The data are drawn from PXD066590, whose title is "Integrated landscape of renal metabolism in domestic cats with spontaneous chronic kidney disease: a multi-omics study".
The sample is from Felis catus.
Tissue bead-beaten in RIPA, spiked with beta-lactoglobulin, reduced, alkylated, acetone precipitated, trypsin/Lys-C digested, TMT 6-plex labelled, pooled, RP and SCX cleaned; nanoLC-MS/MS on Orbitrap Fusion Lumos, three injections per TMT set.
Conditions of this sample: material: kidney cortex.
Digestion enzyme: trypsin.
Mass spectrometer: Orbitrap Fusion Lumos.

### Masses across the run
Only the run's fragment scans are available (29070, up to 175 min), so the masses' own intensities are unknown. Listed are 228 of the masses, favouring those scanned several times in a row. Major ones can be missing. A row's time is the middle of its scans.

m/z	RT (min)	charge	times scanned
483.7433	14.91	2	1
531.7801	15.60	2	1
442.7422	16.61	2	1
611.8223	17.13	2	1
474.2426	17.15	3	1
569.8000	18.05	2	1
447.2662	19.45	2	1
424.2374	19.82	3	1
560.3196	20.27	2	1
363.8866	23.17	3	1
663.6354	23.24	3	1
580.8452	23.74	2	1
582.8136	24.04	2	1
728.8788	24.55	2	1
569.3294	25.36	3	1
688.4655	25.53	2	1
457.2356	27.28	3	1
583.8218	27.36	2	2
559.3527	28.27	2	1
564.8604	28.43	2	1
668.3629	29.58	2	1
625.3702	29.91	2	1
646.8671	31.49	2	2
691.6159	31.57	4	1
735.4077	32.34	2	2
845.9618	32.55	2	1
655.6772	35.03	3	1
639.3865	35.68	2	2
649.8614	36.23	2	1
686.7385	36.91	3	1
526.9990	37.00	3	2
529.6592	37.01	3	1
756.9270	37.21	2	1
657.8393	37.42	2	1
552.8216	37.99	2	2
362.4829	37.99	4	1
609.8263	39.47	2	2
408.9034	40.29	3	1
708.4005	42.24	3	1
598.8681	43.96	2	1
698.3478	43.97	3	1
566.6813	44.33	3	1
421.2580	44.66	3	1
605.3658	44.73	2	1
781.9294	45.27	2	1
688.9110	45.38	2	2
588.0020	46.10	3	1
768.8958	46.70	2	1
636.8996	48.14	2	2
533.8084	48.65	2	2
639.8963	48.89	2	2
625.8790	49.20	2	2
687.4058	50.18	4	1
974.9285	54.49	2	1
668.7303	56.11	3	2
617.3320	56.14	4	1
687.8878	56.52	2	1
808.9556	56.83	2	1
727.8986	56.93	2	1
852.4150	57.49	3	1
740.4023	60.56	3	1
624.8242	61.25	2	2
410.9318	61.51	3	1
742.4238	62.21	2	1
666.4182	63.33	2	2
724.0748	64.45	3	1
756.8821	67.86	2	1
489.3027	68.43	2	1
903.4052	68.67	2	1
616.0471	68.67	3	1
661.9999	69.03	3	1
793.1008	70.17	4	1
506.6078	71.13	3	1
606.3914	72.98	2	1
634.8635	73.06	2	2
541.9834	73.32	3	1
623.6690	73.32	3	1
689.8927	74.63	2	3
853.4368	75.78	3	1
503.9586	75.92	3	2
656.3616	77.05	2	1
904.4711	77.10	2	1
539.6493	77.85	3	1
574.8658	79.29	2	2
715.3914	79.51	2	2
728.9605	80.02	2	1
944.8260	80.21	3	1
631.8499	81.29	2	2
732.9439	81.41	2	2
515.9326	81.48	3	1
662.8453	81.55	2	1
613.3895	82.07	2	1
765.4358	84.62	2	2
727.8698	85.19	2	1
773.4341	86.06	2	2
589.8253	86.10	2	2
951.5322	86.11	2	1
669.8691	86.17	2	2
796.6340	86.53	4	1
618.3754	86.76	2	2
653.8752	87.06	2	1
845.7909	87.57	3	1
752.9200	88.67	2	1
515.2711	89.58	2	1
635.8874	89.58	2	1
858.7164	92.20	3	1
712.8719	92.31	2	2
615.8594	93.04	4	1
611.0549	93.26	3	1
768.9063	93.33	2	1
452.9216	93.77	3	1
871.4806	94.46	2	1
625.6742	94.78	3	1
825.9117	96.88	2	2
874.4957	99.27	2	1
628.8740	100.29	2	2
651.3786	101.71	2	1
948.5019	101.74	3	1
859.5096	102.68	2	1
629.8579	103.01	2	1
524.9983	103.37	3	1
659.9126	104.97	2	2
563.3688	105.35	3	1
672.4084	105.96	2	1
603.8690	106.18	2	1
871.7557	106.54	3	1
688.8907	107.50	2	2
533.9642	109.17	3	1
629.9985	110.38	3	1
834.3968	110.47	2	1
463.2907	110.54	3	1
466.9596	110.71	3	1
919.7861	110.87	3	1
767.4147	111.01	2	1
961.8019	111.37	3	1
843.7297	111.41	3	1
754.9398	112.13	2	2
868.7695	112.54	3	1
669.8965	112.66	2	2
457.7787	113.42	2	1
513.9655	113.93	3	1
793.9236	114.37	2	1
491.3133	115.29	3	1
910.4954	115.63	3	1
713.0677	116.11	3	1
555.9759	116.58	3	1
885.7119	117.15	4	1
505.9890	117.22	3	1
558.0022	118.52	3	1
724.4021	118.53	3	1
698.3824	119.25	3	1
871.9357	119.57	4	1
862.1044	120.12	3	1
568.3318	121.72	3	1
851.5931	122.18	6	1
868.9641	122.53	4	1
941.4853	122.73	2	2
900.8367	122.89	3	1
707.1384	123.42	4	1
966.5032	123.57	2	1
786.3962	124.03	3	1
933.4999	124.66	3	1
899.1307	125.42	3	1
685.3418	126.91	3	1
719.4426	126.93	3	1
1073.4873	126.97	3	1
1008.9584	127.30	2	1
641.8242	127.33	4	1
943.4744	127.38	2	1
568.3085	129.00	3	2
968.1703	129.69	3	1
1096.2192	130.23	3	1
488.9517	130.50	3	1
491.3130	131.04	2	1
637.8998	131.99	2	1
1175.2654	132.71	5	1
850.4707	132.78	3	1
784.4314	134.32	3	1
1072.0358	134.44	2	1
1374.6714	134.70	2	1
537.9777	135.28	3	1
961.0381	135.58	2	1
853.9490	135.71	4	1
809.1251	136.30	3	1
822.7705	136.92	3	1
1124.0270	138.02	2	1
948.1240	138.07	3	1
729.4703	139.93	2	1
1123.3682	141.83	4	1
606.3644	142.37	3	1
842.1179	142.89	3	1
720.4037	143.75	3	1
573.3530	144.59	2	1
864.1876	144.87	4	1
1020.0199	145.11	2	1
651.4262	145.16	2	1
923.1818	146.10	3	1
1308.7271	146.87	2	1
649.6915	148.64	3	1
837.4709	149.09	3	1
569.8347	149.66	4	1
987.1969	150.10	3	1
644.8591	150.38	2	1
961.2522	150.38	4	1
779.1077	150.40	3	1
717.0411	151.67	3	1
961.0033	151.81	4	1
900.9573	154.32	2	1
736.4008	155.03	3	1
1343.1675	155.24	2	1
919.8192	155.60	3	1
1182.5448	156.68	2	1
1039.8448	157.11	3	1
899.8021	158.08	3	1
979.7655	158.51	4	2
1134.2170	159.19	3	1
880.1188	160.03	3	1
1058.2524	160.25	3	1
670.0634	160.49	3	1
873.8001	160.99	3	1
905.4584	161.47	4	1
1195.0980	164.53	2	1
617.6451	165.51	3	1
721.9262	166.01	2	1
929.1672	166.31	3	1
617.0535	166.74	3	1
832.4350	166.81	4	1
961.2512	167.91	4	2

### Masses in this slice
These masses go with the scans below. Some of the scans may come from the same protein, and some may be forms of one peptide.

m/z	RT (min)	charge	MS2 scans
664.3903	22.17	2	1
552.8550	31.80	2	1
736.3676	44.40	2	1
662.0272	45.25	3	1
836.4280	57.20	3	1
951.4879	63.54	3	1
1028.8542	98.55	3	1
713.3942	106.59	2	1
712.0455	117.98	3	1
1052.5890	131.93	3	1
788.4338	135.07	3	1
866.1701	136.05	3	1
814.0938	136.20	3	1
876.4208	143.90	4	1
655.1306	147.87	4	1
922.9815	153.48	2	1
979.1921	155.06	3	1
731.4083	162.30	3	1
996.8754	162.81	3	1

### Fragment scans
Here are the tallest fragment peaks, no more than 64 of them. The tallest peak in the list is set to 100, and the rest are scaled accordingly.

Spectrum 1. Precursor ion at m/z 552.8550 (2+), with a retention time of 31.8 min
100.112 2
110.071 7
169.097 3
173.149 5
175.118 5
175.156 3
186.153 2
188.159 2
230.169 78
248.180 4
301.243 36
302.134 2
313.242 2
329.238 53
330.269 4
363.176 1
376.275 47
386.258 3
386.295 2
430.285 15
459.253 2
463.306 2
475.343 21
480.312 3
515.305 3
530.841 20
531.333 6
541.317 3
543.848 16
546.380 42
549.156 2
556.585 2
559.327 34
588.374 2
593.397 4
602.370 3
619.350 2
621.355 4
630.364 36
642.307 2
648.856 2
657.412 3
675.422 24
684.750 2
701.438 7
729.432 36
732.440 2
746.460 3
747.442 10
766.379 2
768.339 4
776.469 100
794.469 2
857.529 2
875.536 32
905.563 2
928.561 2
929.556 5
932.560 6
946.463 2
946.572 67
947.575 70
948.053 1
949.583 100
Peaks accounted for: no ion series assigned
Candidate peptides: not identified

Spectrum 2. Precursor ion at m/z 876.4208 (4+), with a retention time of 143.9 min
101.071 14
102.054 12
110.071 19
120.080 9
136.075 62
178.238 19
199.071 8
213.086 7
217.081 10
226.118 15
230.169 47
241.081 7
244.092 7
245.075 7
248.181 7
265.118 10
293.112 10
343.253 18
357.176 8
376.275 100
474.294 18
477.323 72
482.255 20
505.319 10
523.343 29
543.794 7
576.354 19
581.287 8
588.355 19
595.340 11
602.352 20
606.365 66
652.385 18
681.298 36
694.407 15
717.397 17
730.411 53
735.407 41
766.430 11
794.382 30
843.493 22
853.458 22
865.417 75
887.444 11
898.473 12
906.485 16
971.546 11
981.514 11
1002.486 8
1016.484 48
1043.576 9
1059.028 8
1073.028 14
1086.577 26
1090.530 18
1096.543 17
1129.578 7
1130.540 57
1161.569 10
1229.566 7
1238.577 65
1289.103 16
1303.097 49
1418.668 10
Peaks accounted for: y1 at 376.275, y2 at 477.323, y3 at 606.365, y4 at 735.407, y5 at 898.473, b1 at 343.253, b2 at 474.294, b3 at 602.352, b4 at 730.411, b5 at 843.493, b6 at 971.546, b7 at 1086.577, b12 2+ at 887.444, b14 2+ at 1016.484, b15 2+ at 1073.028, b16 2+ at 1130.540, b18 2+ at 1238.577, b19 2+ at 1303.097, y3-H2O at 588.355, y4-H2O at 717.397, b18-H2O 2+ at 1229.566, internal DT-H2O at 199.071, internal DT at 217.081, internal QD at 244.092, internal DE at 245.075, internal EY-CO at 265.118, internal EY at 293.112, internal LQD at 357.176, Imm-Q at 101.071, Imm-E at 102.054, Imm-Y at 136.075, whole tag at 230.169
Candidate peptides:
1. [TMT6plex]-LMQQLQDLEEC[Carbamidomethyl]REELDTDEYEETK[TMT6plex] [99%]

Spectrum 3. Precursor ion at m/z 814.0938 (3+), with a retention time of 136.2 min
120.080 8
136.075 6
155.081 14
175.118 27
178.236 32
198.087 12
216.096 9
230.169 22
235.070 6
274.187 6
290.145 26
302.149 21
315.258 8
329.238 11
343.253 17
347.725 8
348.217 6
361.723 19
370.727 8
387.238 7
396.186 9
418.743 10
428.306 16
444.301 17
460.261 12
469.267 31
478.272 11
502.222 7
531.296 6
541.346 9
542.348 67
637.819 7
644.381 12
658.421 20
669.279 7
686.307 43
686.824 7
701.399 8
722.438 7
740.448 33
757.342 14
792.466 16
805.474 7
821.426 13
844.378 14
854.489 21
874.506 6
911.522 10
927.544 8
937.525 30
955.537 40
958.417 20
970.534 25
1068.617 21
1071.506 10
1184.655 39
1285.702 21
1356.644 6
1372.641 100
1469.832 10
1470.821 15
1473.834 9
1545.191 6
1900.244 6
Peaks accounted for: y1 at 175.118, y2 at 290.145, y4 at 502.222, y6 at 686.307, y7 at 757.342, y8 at 844.378, y9 at 958.417, y10 at 1071.506, y13 at 1372.641, y13 2+ at 686.824, b1 at 329.238, b2 at 428.306, b3 at 542.348, b5 at 740.448, b6 at 854.489, b7 at 955.537, b8 at 1068.617, y6-NH3 at 669.279, b5-H2O at 722.438, b7-H2O at 937.525, a7 at 927.544, internal PG at 155.081, internal TN-H2O at 198.087, internal TN at 216.096, internal PGF at 302.149, Imm-F at 120.080, whole tag at 230.169
Candidate peptides:
1. [TMT6plex]-VVNPTNTIPGFLNSAPSPDDR [99%]
Another precursor seems to contribute: [TMT6plex]-LTPNVTDIVSIAR (2+), giving b2 at 444.301, y6 at 658.421, b7 at 970.534, y11 at 1184.655, y12 at 1285.702

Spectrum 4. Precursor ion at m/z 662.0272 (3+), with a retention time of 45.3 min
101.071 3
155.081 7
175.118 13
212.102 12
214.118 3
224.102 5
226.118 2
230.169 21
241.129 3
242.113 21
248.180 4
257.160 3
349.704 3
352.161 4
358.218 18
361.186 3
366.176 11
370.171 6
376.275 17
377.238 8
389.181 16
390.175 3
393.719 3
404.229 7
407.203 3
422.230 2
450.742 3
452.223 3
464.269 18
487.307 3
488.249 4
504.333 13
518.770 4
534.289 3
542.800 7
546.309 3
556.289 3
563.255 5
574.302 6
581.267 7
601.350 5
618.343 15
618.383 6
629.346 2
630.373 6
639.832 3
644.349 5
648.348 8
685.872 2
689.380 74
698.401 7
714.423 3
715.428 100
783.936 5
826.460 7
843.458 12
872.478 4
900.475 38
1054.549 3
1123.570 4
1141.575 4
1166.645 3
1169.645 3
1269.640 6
Peaks accounted for: y1 at 376.275, y2 at 504.333, y4 at 715.428, y4 2+ at 358.218, y8 2+ at 542.800, y11 2+ at 648.348, b1 at 377.238, b2 at 464.269, b4 at 618.343, b5 at 689.380, b7 at 843.458, b8 at 900.475, b10 at 1054.549, b11 at 1141.575, b12 at 1269.640, y2-NH3 at 487.307, y3-NH3 at 601.350, y4-NH3 at 698.401, y4-NH3 2+ at 349.704, y5-NH3 at 826.460, y8-NH3 2+ at 534.289, y11-NH3 2+ at 639.832, b11-H2O at 1123.570, a8 at 872.478, internal PG at 155.081, internal PN at 212.102, internal SPG-H2O at 224.102, internal QP at 226.118, internal SPG at 242.113, internal PGGPG at 366.176, internal PGSQ at 370.171, internal PGSQPN at 581.267, Imm-Q at 101.071, whole tag at 230.169
Candidate peptides:
1. [TMT6plex]-FSPGAPGGPGSQPNQK[TMT6plex] [99%]

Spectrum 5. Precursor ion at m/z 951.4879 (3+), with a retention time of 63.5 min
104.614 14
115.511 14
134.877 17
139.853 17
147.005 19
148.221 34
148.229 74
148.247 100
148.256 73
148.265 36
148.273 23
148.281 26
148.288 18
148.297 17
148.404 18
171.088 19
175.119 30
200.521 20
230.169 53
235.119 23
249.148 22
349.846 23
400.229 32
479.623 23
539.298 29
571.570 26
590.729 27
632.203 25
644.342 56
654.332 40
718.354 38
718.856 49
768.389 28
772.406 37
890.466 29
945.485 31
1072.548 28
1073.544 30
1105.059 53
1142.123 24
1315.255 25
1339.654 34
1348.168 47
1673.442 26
Peaks accounted for: y1 at 175.119, y3 at 400.229, y14 2+ at 890.466, b4 at 644.342, b5 at 772.406, b8 at 1072.548, b11 2+ at 718.354, y4-NH3 at 539.298, prec-NH3 3+ at 945.485, whole tag at 230.169, b11 2+ M+1 at 718.856, b8 M+1 at 1073.544
Candidate peptides:
1. [TMT6plex]-LEGDQVNSPHEVLVEYQERPQR as its M+1 isotope [35%]
2. [TMT6plex]-LEGDQVN[Deamidated]SPHEVLVEYQERPQR [25%]
3. none of these [40%]
The 1 Da shift has two readings: isotope or deamidation.

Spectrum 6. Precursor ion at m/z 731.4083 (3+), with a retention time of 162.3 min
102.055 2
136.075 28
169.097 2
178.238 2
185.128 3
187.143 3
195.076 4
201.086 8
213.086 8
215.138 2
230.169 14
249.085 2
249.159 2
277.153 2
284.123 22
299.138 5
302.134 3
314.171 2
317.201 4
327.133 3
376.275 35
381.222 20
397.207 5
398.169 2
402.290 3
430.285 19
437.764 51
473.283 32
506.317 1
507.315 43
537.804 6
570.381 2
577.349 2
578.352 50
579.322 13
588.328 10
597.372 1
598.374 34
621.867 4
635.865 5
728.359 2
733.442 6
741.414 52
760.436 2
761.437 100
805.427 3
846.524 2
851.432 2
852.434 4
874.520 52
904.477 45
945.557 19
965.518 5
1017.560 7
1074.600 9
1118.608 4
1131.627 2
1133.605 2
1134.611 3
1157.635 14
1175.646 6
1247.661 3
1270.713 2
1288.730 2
Peaks accounted for: y1 at 376.275, y2 at 507.315, y3 at 578.352, y4 at 741.414, y5 at 904.477, y6 at 1017.560, y7 at 1118.608, y8 at 1247.661, b1 at 317.201, b2 at 430.285, b4 at 598.374, b5 at 761.437, b6 at 874.520, b7 at 945.557, b8 at 1074.600, b9 at 1175.646, b10 at 1288.730, b9-H2O at 1157.635, b10-H2O at 1270.713, a2 at 402.290, a4 at 570.381, a5 at 733.442, a6 at 846.524, internal PA at 169.097, internal LA at 185.128, internal TL-CO at 187.143, internal AE at 201.086, internal TL at 215.138, internal YL-CO at 249.159, internal YL at 277.153, internal AET-H2O at 284.123, internal YY-CO at 299.138, internal AET at 302.134, internal LAE at 314.171, internal YY at 327.133, internal YYA at 398.169, Imm-E at 102.055, Imm-Y at 136.075, whole tag at 230.169
Candidate peptides:
1. [TMT6plex]-SIPAYLAETLYYAMK[TMT6plex] [99%]

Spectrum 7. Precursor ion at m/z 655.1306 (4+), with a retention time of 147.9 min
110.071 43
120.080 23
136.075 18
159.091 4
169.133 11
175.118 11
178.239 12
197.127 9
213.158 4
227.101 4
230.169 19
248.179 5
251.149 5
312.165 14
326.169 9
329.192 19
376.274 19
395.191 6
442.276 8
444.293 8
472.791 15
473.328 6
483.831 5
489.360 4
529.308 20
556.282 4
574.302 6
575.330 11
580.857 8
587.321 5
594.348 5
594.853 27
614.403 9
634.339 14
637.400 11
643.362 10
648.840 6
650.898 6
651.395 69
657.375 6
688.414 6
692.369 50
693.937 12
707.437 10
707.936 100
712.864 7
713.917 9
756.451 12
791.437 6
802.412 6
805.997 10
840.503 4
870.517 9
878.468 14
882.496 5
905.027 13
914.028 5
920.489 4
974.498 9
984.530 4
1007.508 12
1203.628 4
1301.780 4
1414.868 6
Peaks accounted for: y1 at 175.118, y3 at 329.192, y4 at 442.276, y5 at 529.308, y6 at 692.369, y7 at 791.437, y8 at 878.468, y9 at 1007.508, y11 at 1203.628, b3 at 587.321, b4 2+ at 472.791, b6 2+ at 594.853, b7 at 1301.780, b7 2+ at 651.395, b8 at 1414.868, b8 2+ at 707.936, b10 2+ at 805.997, b11 2+ at 870.517, b12 2+ at 914.028, y3-NH3 at 312.165, b12-H2O 2+ at 905.027, internal PV-CO at 169.133, internal PV at 197.127, internal PVE at 326.169, Imm-F at 120.080, Imm-Y at 136.075, whole tag at 230.169
Candidate peptides:
1. [TMT6plex]-DLEK[TMT6plex]PFLLPVESVYSIPGR [99%]

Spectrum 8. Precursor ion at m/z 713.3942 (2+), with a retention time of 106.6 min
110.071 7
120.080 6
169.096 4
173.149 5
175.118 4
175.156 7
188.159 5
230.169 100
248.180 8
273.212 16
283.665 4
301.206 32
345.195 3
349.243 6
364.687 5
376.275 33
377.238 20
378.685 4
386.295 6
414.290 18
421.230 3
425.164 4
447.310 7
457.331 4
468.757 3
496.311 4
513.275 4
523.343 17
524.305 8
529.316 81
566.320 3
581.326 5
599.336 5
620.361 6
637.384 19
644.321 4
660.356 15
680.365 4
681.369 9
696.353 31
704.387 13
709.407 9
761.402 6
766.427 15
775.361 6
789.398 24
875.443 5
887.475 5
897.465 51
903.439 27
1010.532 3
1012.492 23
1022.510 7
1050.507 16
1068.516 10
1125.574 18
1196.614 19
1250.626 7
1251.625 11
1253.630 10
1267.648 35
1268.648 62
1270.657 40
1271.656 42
Peaks accounted for: y1 at 376.275, y2 at 523.343, y3 at 637.384, y4 at 766.427, y5 at 897.465, y6 at 1012.492, y7 at 1125.574, b1 at 301.206, b2 at 414.290, b3 at 529.316, b4 at 660.356, b5 at 789.398, b6 at 903.439, b7 at 1050.507, y3-NH3 at 620.361, a1 at 273.212, a2 at 386.295, a5 at 761.402, a6 at 875.443, a7 at 1022.510, prec-H2O 2+ at 704.387, Imm-F at 120.080, whole tag at 230.169
Candidate peptides:
1. [TMT6plex]-ALDMENFK[TMT6plex] [99%]

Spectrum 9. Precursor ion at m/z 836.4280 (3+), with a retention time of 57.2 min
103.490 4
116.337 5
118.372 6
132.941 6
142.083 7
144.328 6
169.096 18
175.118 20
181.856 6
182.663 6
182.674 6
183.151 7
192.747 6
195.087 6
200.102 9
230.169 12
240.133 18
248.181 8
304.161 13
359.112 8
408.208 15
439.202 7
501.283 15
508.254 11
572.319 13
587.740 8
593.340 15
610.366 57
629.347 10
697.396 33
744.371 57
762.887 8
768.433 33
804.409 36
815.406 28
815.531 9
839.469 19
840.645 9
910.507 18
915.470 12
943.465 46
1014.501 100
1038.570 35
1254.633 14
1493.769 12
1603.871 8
Peaks accounted for: y1 at 175.118, y5 at 610.366, y6 at 697.396, y7 at 768.433, y8 at 839.469, y9 at 910.507, y11 at 1038.570, y13 at 1254.633, y16 at 1493.769, b3 at 501.283, b4 at 572.319, b5 at 629.347, b6 at 744.371, b7 at 815.406, b8 at 943.465, b9 at 1014.501, y5-NH3 at 593.340, a8 at 915.470, internal AP at 169.096, internal AQ at 200.102, internal APA at 240.133, whole tag at 230.169
Candidate peptides:
1. [TMT6plex]-AEAAGDAQAPAASEGAAAASPPQLR [99%]

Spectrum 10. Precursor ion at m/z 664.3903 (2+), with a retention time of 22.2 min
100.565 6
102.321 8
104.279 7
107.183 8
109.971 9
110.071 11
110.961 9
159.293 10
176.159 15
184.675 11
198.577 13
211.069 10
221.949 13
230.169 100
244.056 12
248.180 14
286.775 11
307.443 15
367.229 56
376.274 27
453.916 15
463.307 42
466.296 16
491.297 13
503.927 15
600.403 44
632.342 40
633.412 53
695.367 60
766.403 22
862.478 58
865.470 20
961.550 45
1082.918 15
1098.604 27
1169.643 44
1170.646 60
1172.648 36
Peaks accounted for: y1 at 376.274, y2 at 463.307, y4 at 633.412, y6 at 862.478, y7 at 961.550, b1 at 367.229, b2 at 466.296, b4 at 695.367, b5 at 766.403, b6 at 865.470, Imm-H at 110.071, whole tag at 230.169
Candidate peptides:
1. [TMT6plex]-HVNDAVSK[TMT6plex] [99%]

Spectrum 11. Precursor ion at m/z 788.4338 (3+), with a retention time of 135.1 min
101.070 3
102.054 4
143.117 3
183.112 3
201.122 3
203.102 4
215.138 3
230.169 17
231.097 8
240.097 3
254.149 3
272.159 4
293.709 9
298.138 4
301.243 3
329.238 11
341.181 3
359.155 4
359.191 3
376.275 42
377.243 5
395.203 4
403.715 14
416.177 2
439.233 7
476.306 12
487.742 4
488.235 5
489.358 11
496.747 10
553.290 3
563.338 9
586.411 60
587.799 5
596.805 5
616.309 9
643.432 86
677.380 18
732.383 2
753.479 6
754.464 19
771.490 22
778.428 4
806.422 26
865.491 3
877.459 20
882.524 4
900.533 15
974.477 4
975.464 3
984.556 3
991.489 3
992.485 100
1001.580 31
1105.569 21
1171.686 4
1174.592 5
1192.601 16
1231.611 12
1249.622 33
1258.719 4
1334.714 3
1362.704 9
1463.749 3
Peaks accounted for: y1 at 376.275, y2 at 489.358, y3 at 586.411, y3 2+ at 293.709, y4 at 643.432, y5 at 771.490, y6 at 900.533, y7 at 1001.580, y9 at 1171.686, y10 at 1258.719, b1 at 329.238, b2 at 476.306, b3 at 563.338, b4 at 677.380, b5 at 806.422, b6 at 877.459, b7 at 992.485, b8 at 1105.569, b9 at 1192.601, b10 at 1249.622, b11 at 1362.704, b12 at 1463.749, y5-NH3 at 754.464, y6-H2O at 882.524, y7-NH3 at 984.556, b7-H2O at 974.477, b7-NH3 at 975.464, b9-H2O at 1174.592, b10-H2O at 1231.611, a1 at 301.243, a5 at 778.428, a11 at 1334.714, internal LS-H2O at 183.112, internal LS at 201.122, internal TE-CO at 203.102, internal IT at 215.138, internal TE at 231.097, internal GIT-H2O at 254.149, internal GIT at 272.159, internal TEQ at 359.155, internal SGIT at 359.191, internal TEQG at 416.177, Imm-Q at 101.070, Imm-E at 102.054, whole tag at 230.169
Candidate peptides:
1. [TMT6plex]-VFSNEADLSGITEQGPLK[TMT6plex] [99%]

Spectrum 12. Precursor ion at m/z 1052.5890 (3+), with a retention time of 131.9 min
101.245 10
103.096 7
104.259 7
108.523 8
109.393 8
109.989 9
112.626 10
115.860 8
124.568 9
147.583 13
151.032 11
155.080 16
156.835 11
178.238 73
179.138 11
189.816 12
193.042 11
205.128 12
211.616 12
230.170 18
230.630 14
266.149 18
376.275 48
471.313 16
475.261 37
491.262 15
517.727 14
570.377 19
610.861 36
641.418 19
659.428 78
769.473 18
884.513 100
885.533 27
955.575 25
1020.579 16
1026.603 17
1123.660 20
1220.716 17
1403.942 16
Peaks accounted for: y1 at 376.275, y4 at 659.428, y7 at 955.575, y8 at 1026.603, y9 at 1123.660, y10 at 1220.716, y10 2+ at 610.861, b2 at 471.313, b3 at 570.377, b4 at 641.418, b5 at 769.473, internal PG at 155.080, internal PPA at 266.149, internal PGPPAA at 491.262, whole tag at 230.170
Candidate peptides:
1. [TMT6plex]-IQVAQDPSINLVEGSPGPPAAPQPSVK[TMT6plex] as its M+1 isotope [90%]

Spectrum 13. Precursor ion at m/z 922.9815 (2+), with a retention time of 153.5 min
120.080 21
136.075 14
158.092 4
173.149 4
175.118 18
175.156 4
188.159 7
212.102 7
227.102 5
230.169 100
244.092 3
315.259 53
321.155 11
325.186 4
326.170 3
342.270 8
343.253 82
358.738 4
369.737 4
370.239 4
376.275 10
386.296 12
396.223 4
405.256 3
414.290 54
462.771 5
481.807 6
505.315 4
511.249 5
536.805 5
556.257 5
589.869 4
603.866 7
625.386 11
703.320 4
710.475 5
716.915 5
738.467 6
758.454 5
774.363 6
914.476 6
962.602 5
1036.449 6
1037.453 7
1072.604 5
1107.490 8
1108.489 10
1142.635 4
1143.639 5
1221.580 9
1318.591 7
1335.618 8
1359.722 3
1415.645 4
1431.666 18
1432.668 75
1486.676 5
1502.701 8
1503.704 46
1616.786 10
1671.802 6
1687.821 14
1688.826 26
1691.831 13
Peaks accounted for: y1 at 175.118, y4 at 556.257, y5 at 703.320, y6 at 774.363, y8 at 1036.449, y9 at 1107.490, y12 at 1431.666, y13 at 1502.701, b1 at 343.253, b2 at 414.290, b4 at 625.386, b5 at 738.467, b9 at 1142.635, y1-NH3 at 158.092, y2-NH3 at 321.155, b11-NH3 at 1359.722, a1 at 315.259, a2 at 386.296, a5 at 710.475, internal PN at 212.102, internal PNL at 325.186, internal APNL at 396.223, internal PNLAD at 511.249, Imm-F at 120.080, Imm-Y at 136.075, whole tag at 230.169, y8 M+1 at 1037.453, y9 M+1 at 1108.489, b9 M+1 at 1143.639
Candidate peptides:
1. [TMT6plex]-IAPNLADFAFSMYR [99%]

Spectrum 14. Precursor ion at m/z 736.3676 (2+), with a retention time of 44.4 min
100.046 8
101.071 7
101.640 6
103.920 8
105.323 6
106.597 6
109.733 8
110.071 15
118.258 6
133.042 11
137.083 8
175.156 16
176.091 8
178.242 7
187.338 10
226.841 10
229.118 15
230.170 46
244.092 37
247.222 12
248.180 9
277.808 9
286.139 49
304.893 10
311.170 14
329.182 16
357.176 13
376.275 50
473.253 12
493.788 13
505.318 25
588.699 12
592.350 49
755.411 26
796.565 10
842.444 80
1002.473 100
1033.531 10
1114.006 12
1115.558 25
Peaks accounted for: y1 at 376.275, y2 at 505.318, y3 at 592.350, y4 at 755.411, y5 at 842.444, y6 at 1002.473, y7 at 1115.558, b2 at 229.118, b3 at 286.139, b4 at 357.176, a4 at 329.182, internal DGA at 244.092, Imm-C(cam) at 133.042, whole tag at 230.170
Candidate peptides:
1. LDGALC[Carbamidomethyl]SYSEK[TMT6plex] [99%]

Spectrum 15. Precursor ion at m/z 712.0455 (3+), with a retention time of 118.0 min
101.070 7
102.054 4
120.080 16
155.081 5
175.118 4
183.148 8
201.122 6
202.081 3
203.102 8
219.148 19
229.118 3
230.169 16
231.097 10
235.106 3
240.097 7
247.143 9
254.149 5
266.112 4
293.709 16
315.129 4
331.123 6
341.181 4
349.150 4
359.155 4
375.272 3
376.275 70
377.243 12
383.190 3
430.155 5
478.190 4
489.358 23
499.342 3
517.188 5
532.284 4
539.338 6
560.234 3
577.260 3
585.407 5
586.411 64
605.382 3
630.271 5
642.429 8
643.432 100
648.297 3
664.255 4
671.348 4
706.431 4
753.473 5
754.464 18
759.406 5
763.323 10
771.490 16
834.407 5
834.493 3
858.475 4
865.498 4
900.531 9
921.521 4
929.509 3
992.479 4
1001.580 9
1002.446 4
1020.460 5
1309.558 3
Compared with scan 11, this peptide measures about 229.16 Da lighter. Shared peaks include that scan's y1, y2, y3, y3 2+, y4, y5, y6 and y7. Shifted by that mass: that scan's b2 to 247.143, b5 to 577.260, b6 to 648.297, b7 to 763.323, b10 to 1020.460.
Peaks accounted for: y1 at 376.275, y2 at 489.358, y3 at 586.411, y3 2+ at 293.709, y4 at 643.432, y5 at 771.490, y6 at 900.531, y7 at 1001.580, b2 at 247.143, b5 at 577.260, b6 at 648.297, b7 at 763.323, b10 at 1020.460, y5-NH3 at 754.464, b5-NH3 at 560.234, b10-H2O at 1002.446, a2 at 219.148, internal GP at 155.081, internal LS at 201.122, internal SN at 202.081, internal TE-CO at 203.102, internal DL at 229.118, internal TE at 231.097, internal FS at 235.106, internal NEA at 315.129, internal SNE at 331.123, internal FSN at 349.150, internal TEQ at 359.155, internal NEAD at 430.155, internal FSNE at 478.190, Imm-Q at 101.070, Imm-E at 102.054, Imm-F at 120.080, whole tag at 230.169
Candidate peptides:
1. VFSNEADLSGITEQGPLK[TMT6plex] [99%]

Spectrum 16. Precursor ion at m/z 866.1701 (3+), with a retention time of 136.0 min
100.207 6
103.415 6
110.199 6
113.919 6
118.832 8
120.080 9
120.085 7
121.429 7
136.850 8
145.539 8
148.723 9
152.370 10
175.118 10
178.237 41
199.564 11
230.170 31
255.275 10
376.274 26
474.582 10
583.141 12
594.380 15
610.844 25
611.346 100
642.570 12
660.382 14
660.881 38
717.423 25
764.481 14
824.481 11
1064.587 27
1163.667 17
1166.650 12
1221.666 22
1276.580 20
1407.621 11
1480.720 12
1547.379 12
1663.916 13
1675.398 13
Peaks accounted for: no ion series assigned
Candidate peptides: unassigned

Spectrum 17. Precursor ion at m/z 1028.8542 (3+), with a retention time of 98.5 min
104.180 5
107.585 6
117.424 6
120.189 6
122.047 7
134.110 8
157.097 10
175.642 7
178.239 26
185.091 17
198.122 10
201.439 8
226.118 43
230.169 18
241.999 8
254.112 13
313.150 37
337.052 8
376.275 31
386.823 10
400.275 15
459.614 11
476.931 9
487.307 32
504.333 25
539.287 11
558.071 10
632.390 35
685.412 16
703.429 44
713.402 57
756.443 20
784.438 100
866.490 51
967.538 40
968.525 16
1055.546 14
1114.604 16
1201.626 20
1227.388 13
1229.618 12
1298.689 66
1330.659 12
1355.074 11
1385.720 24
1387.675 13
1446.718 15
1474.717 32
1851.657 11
Peaks accounted for: y1 at 376.275, y2 at 504.333, y3 at 632.390, y4 at 703.429, y5 at 866.490, y6 at 967.538, y7 at 1114.604, y8 at 1201.626, y9 at 1298.689, y10 at 1385.720, b2 at 400.275, b3 at 487.307, b5 at 713.402, b6 at 784.438, b8 at 968.525, b9 at 1055.546, b11 at 1229.618, b12 at 1330.659, b13 at 1387.675, b14 at 1474.717, y4-H2O at 685.412, a6 at 756.443, a14 at 1446.718, internal SP-CO at 157.097, internal SP at 185.091, internal PQ-CO at 198.122, internal PQ at 226.118, internal SPQ at 313.150, whole tag at 230.169
Candidate peptides:
1. [TMT6plex]-LGSPEAPSSSSTGSPQSPSFTYAQQK[TMT6plex] [99%]

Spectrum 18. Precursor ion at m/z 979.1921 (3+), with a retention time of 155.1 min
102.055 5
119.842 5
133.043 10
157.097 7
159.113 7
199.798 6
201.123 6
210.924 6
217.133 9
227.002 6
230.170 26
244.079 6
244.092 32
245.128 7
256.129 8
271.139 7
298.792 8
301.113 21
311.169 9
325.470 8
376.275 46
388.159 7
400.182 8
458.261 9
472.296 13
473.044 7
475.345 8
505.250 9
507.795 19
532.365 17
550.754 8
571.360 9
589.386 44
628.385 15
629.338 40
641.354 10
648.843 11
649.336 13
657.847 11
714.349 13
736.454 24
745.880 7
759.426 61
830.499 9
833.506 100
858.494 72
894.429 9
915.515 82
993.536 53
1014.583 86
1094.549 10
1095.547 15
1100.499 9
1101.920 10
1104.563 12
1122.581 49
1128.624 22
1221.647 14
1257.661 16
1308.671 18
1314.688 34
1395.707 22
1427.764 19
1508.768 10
Peaks accounted for: y1 at 376.275, y2 at 475.345, y3 at 532.365, y4 at 589.386, y5 at 736.454, y6 at 833.506, y7 at 993.536, y8 at 1122.581, y9 at 1221.647, y10 at 1308.671, y11 at 1395.707, b2 at 472.296, b3 at 571.360, b4 at 628.385, b5 at 759.426, b6 at 858.494, b7 at 915.515, b8 at 1014.583, b9 at 1128.624, b10 at 1257.661, b11 at 1314.688, b12 at 1427.764, y8-H2O at 1104.563, a6 at 830.499, internal VG at 157.097, internal IS at 201.123, internal PF-CO at 217.133, internal NE at 244.092, internal PF at 245.128, internal GVN at 271.139, internal NEG at 301.113, internal GVNE at 400.182, Imm-E at 102.055, Imm-C(cam) at 133.043, whole tag at 230.170
Candidate peptides:
1. [TMT6plex]-LEVGMVGVNEGLISSVEC[Carbamidomethyl]PFGGVK[TMT6plex] [99%]

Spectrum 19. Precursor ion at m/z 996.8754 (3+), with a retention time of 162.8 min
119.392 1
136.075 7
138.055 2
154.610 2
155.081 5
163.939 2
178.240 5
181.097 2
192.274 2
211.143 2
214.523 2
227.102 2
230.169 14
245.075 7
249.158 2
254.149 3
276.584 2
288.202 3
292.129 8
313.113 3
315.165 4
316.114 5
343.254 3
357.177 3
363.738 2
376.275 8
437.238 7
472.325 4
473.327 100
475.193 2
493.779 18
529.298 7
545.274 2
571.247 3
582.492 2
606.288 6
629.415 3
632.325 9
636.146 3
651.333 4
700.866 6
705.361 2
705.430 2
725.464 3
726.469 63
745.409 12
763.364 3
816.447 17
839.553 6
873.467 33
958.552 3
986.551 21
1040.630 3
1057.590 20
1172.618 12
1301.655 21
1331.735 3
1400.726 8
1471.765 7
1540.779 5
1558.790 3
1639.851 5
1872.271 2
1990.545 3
Peaks accounted for: y1 at 376.275, y2 at 473.327, y4 at 629.415, y5 at 726.469, y5 2+ at 363.738, y6 at 839.553, y8 at 1040.630, b1 at 343.254, b3 at 632.325, b4 at 745.409, b5 at 816.447, b6 at 873.467, b7 at 986.551, b8 at 1057.590, b9 at 1172.618, b10 at 1301.655, b11 at 1400.726, b12 at 1471.765, b13 at 1558.790, b13-H2O at 1540.779, b14-H2O at 1639.851, a7 at 958.552, internal PG at 155.081, internal LP at 211.143, internal DE at 245.075, internal PGV at 254.149, internal YQ at 292.129, internal SNL at 315.165, internal ADE at 316.114, internal GLAD at 357.177, Imm-Y at 136.075, whole tag at 230.169
Candidate peptides:
1. [TMT6plex]-IC[Carbamidomethyl]ELAGLADEVASVYQSNLPGVPK[TMT6plex] [99%]

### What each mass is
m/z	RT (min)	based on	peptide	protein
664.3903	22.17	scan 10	[TMT6plex]-HVNDAVSK[TMT6plex]	ALDH5A1
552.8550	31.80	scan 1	unassigned	-
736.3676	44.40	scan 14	LDGALC[Carbamidomethyl]SYSEK[TMT6plex]	UPP1
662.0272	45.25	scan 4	[TMT6plex]-FSPGAPGGPGSQPNQK[TMT6plex]	ZYX
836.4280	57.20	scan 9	[TMT6plex]-AEAAGDAQAPAASEGAAAASPPQLR	VAT1
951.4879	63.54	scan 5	[TMT6plex]-LEGDQVNSPHEVLVEYQERPQR as its M+1 isotope (only a guess)	UPP1, if the peptide is right
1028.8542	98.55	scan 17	[TMT6plex]-LGSPEAPSSSSTGSPQSPSFTYAQQK[TMT6plex]	ZYX
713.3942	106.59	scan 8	[TMT6plex]-ALDMENFK[TMT6plex]	ITIH2
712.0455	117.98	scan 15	VFSNEADLSGITEQGPLK[TMT6plex]	SERPINA4
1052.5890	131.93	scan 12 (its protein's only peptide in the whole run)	[TMT6plex]-IQVAQDPSINLVEGSPGPPAAPQPSVK[TMT6plex] as its M+1 isotope	MAVS (rests on one peptide)
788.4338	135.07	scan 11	[TMT6plex]-VFSNEADLSGITEQGPLK[TMT6plex]	SERPINA4
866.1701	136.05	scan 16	unassigned	-
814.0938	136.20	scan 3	[TMT6plex]-VVNPTNTIPGFLNSAPSPDDR	SERPINA4
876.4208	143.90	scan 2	[TMT6plex]-LMQQLQDLEEC[Carbamidomethyl]REELDTDEYEETK[TMT6plex]	LZIC
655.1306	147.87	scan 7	[TMT6plex]-DLEK[TMT6plex]PFLLPVESVYSIPGR	TUFM
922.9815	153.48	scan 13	[TMT6plex]-IAPNLADFAFSMYR	SERPINA4
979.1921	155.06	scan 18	[TMT6plex]-LEVGMVGVNEGLISSVEC[Carbamidomethyl]PFGGVK[TMT6plex]	ALDH5A1
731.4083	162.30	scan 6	[TMT6plex]-SIPAYLAETLYYAMK[TMT6plex]	ANXA5
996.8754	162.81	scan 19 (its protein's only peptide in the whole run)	[TMT6plex]-IC[Carbamidomethyl]ELAGLADEVASVYQSNLPGVPK[TMT6plex]	MAVS (rests on one peptide)

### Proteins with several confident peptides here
- Scans 3, 11, 13 and 15: 3 peptides of Serpin domain-containing protein (SERPINA4, A0ABI7Y024). These scans cover residues 117-130, 402-419 and 479-499 of its 500 residues.
- Scans 4 and 17: 2 peptides of Zyxin (ZYX, A0ABI7YCF8). These scans cover residues 620-661 of its 913 residues.
- Scans 10 and 18: 2 peptides of Succinate-semialdehyde dehydrogenase (ALDH5A1, A0ABI7ZDB1). These scans cover residues 383-390 and 473-496 of its 523 residues.
- Scans 12 and 19: 2 peptides of Caspase recruitment domain-containing protein (MAVS, A0ABI8AKZ1). These scans cover residues 217-240 and 602-628 of its 662 residues.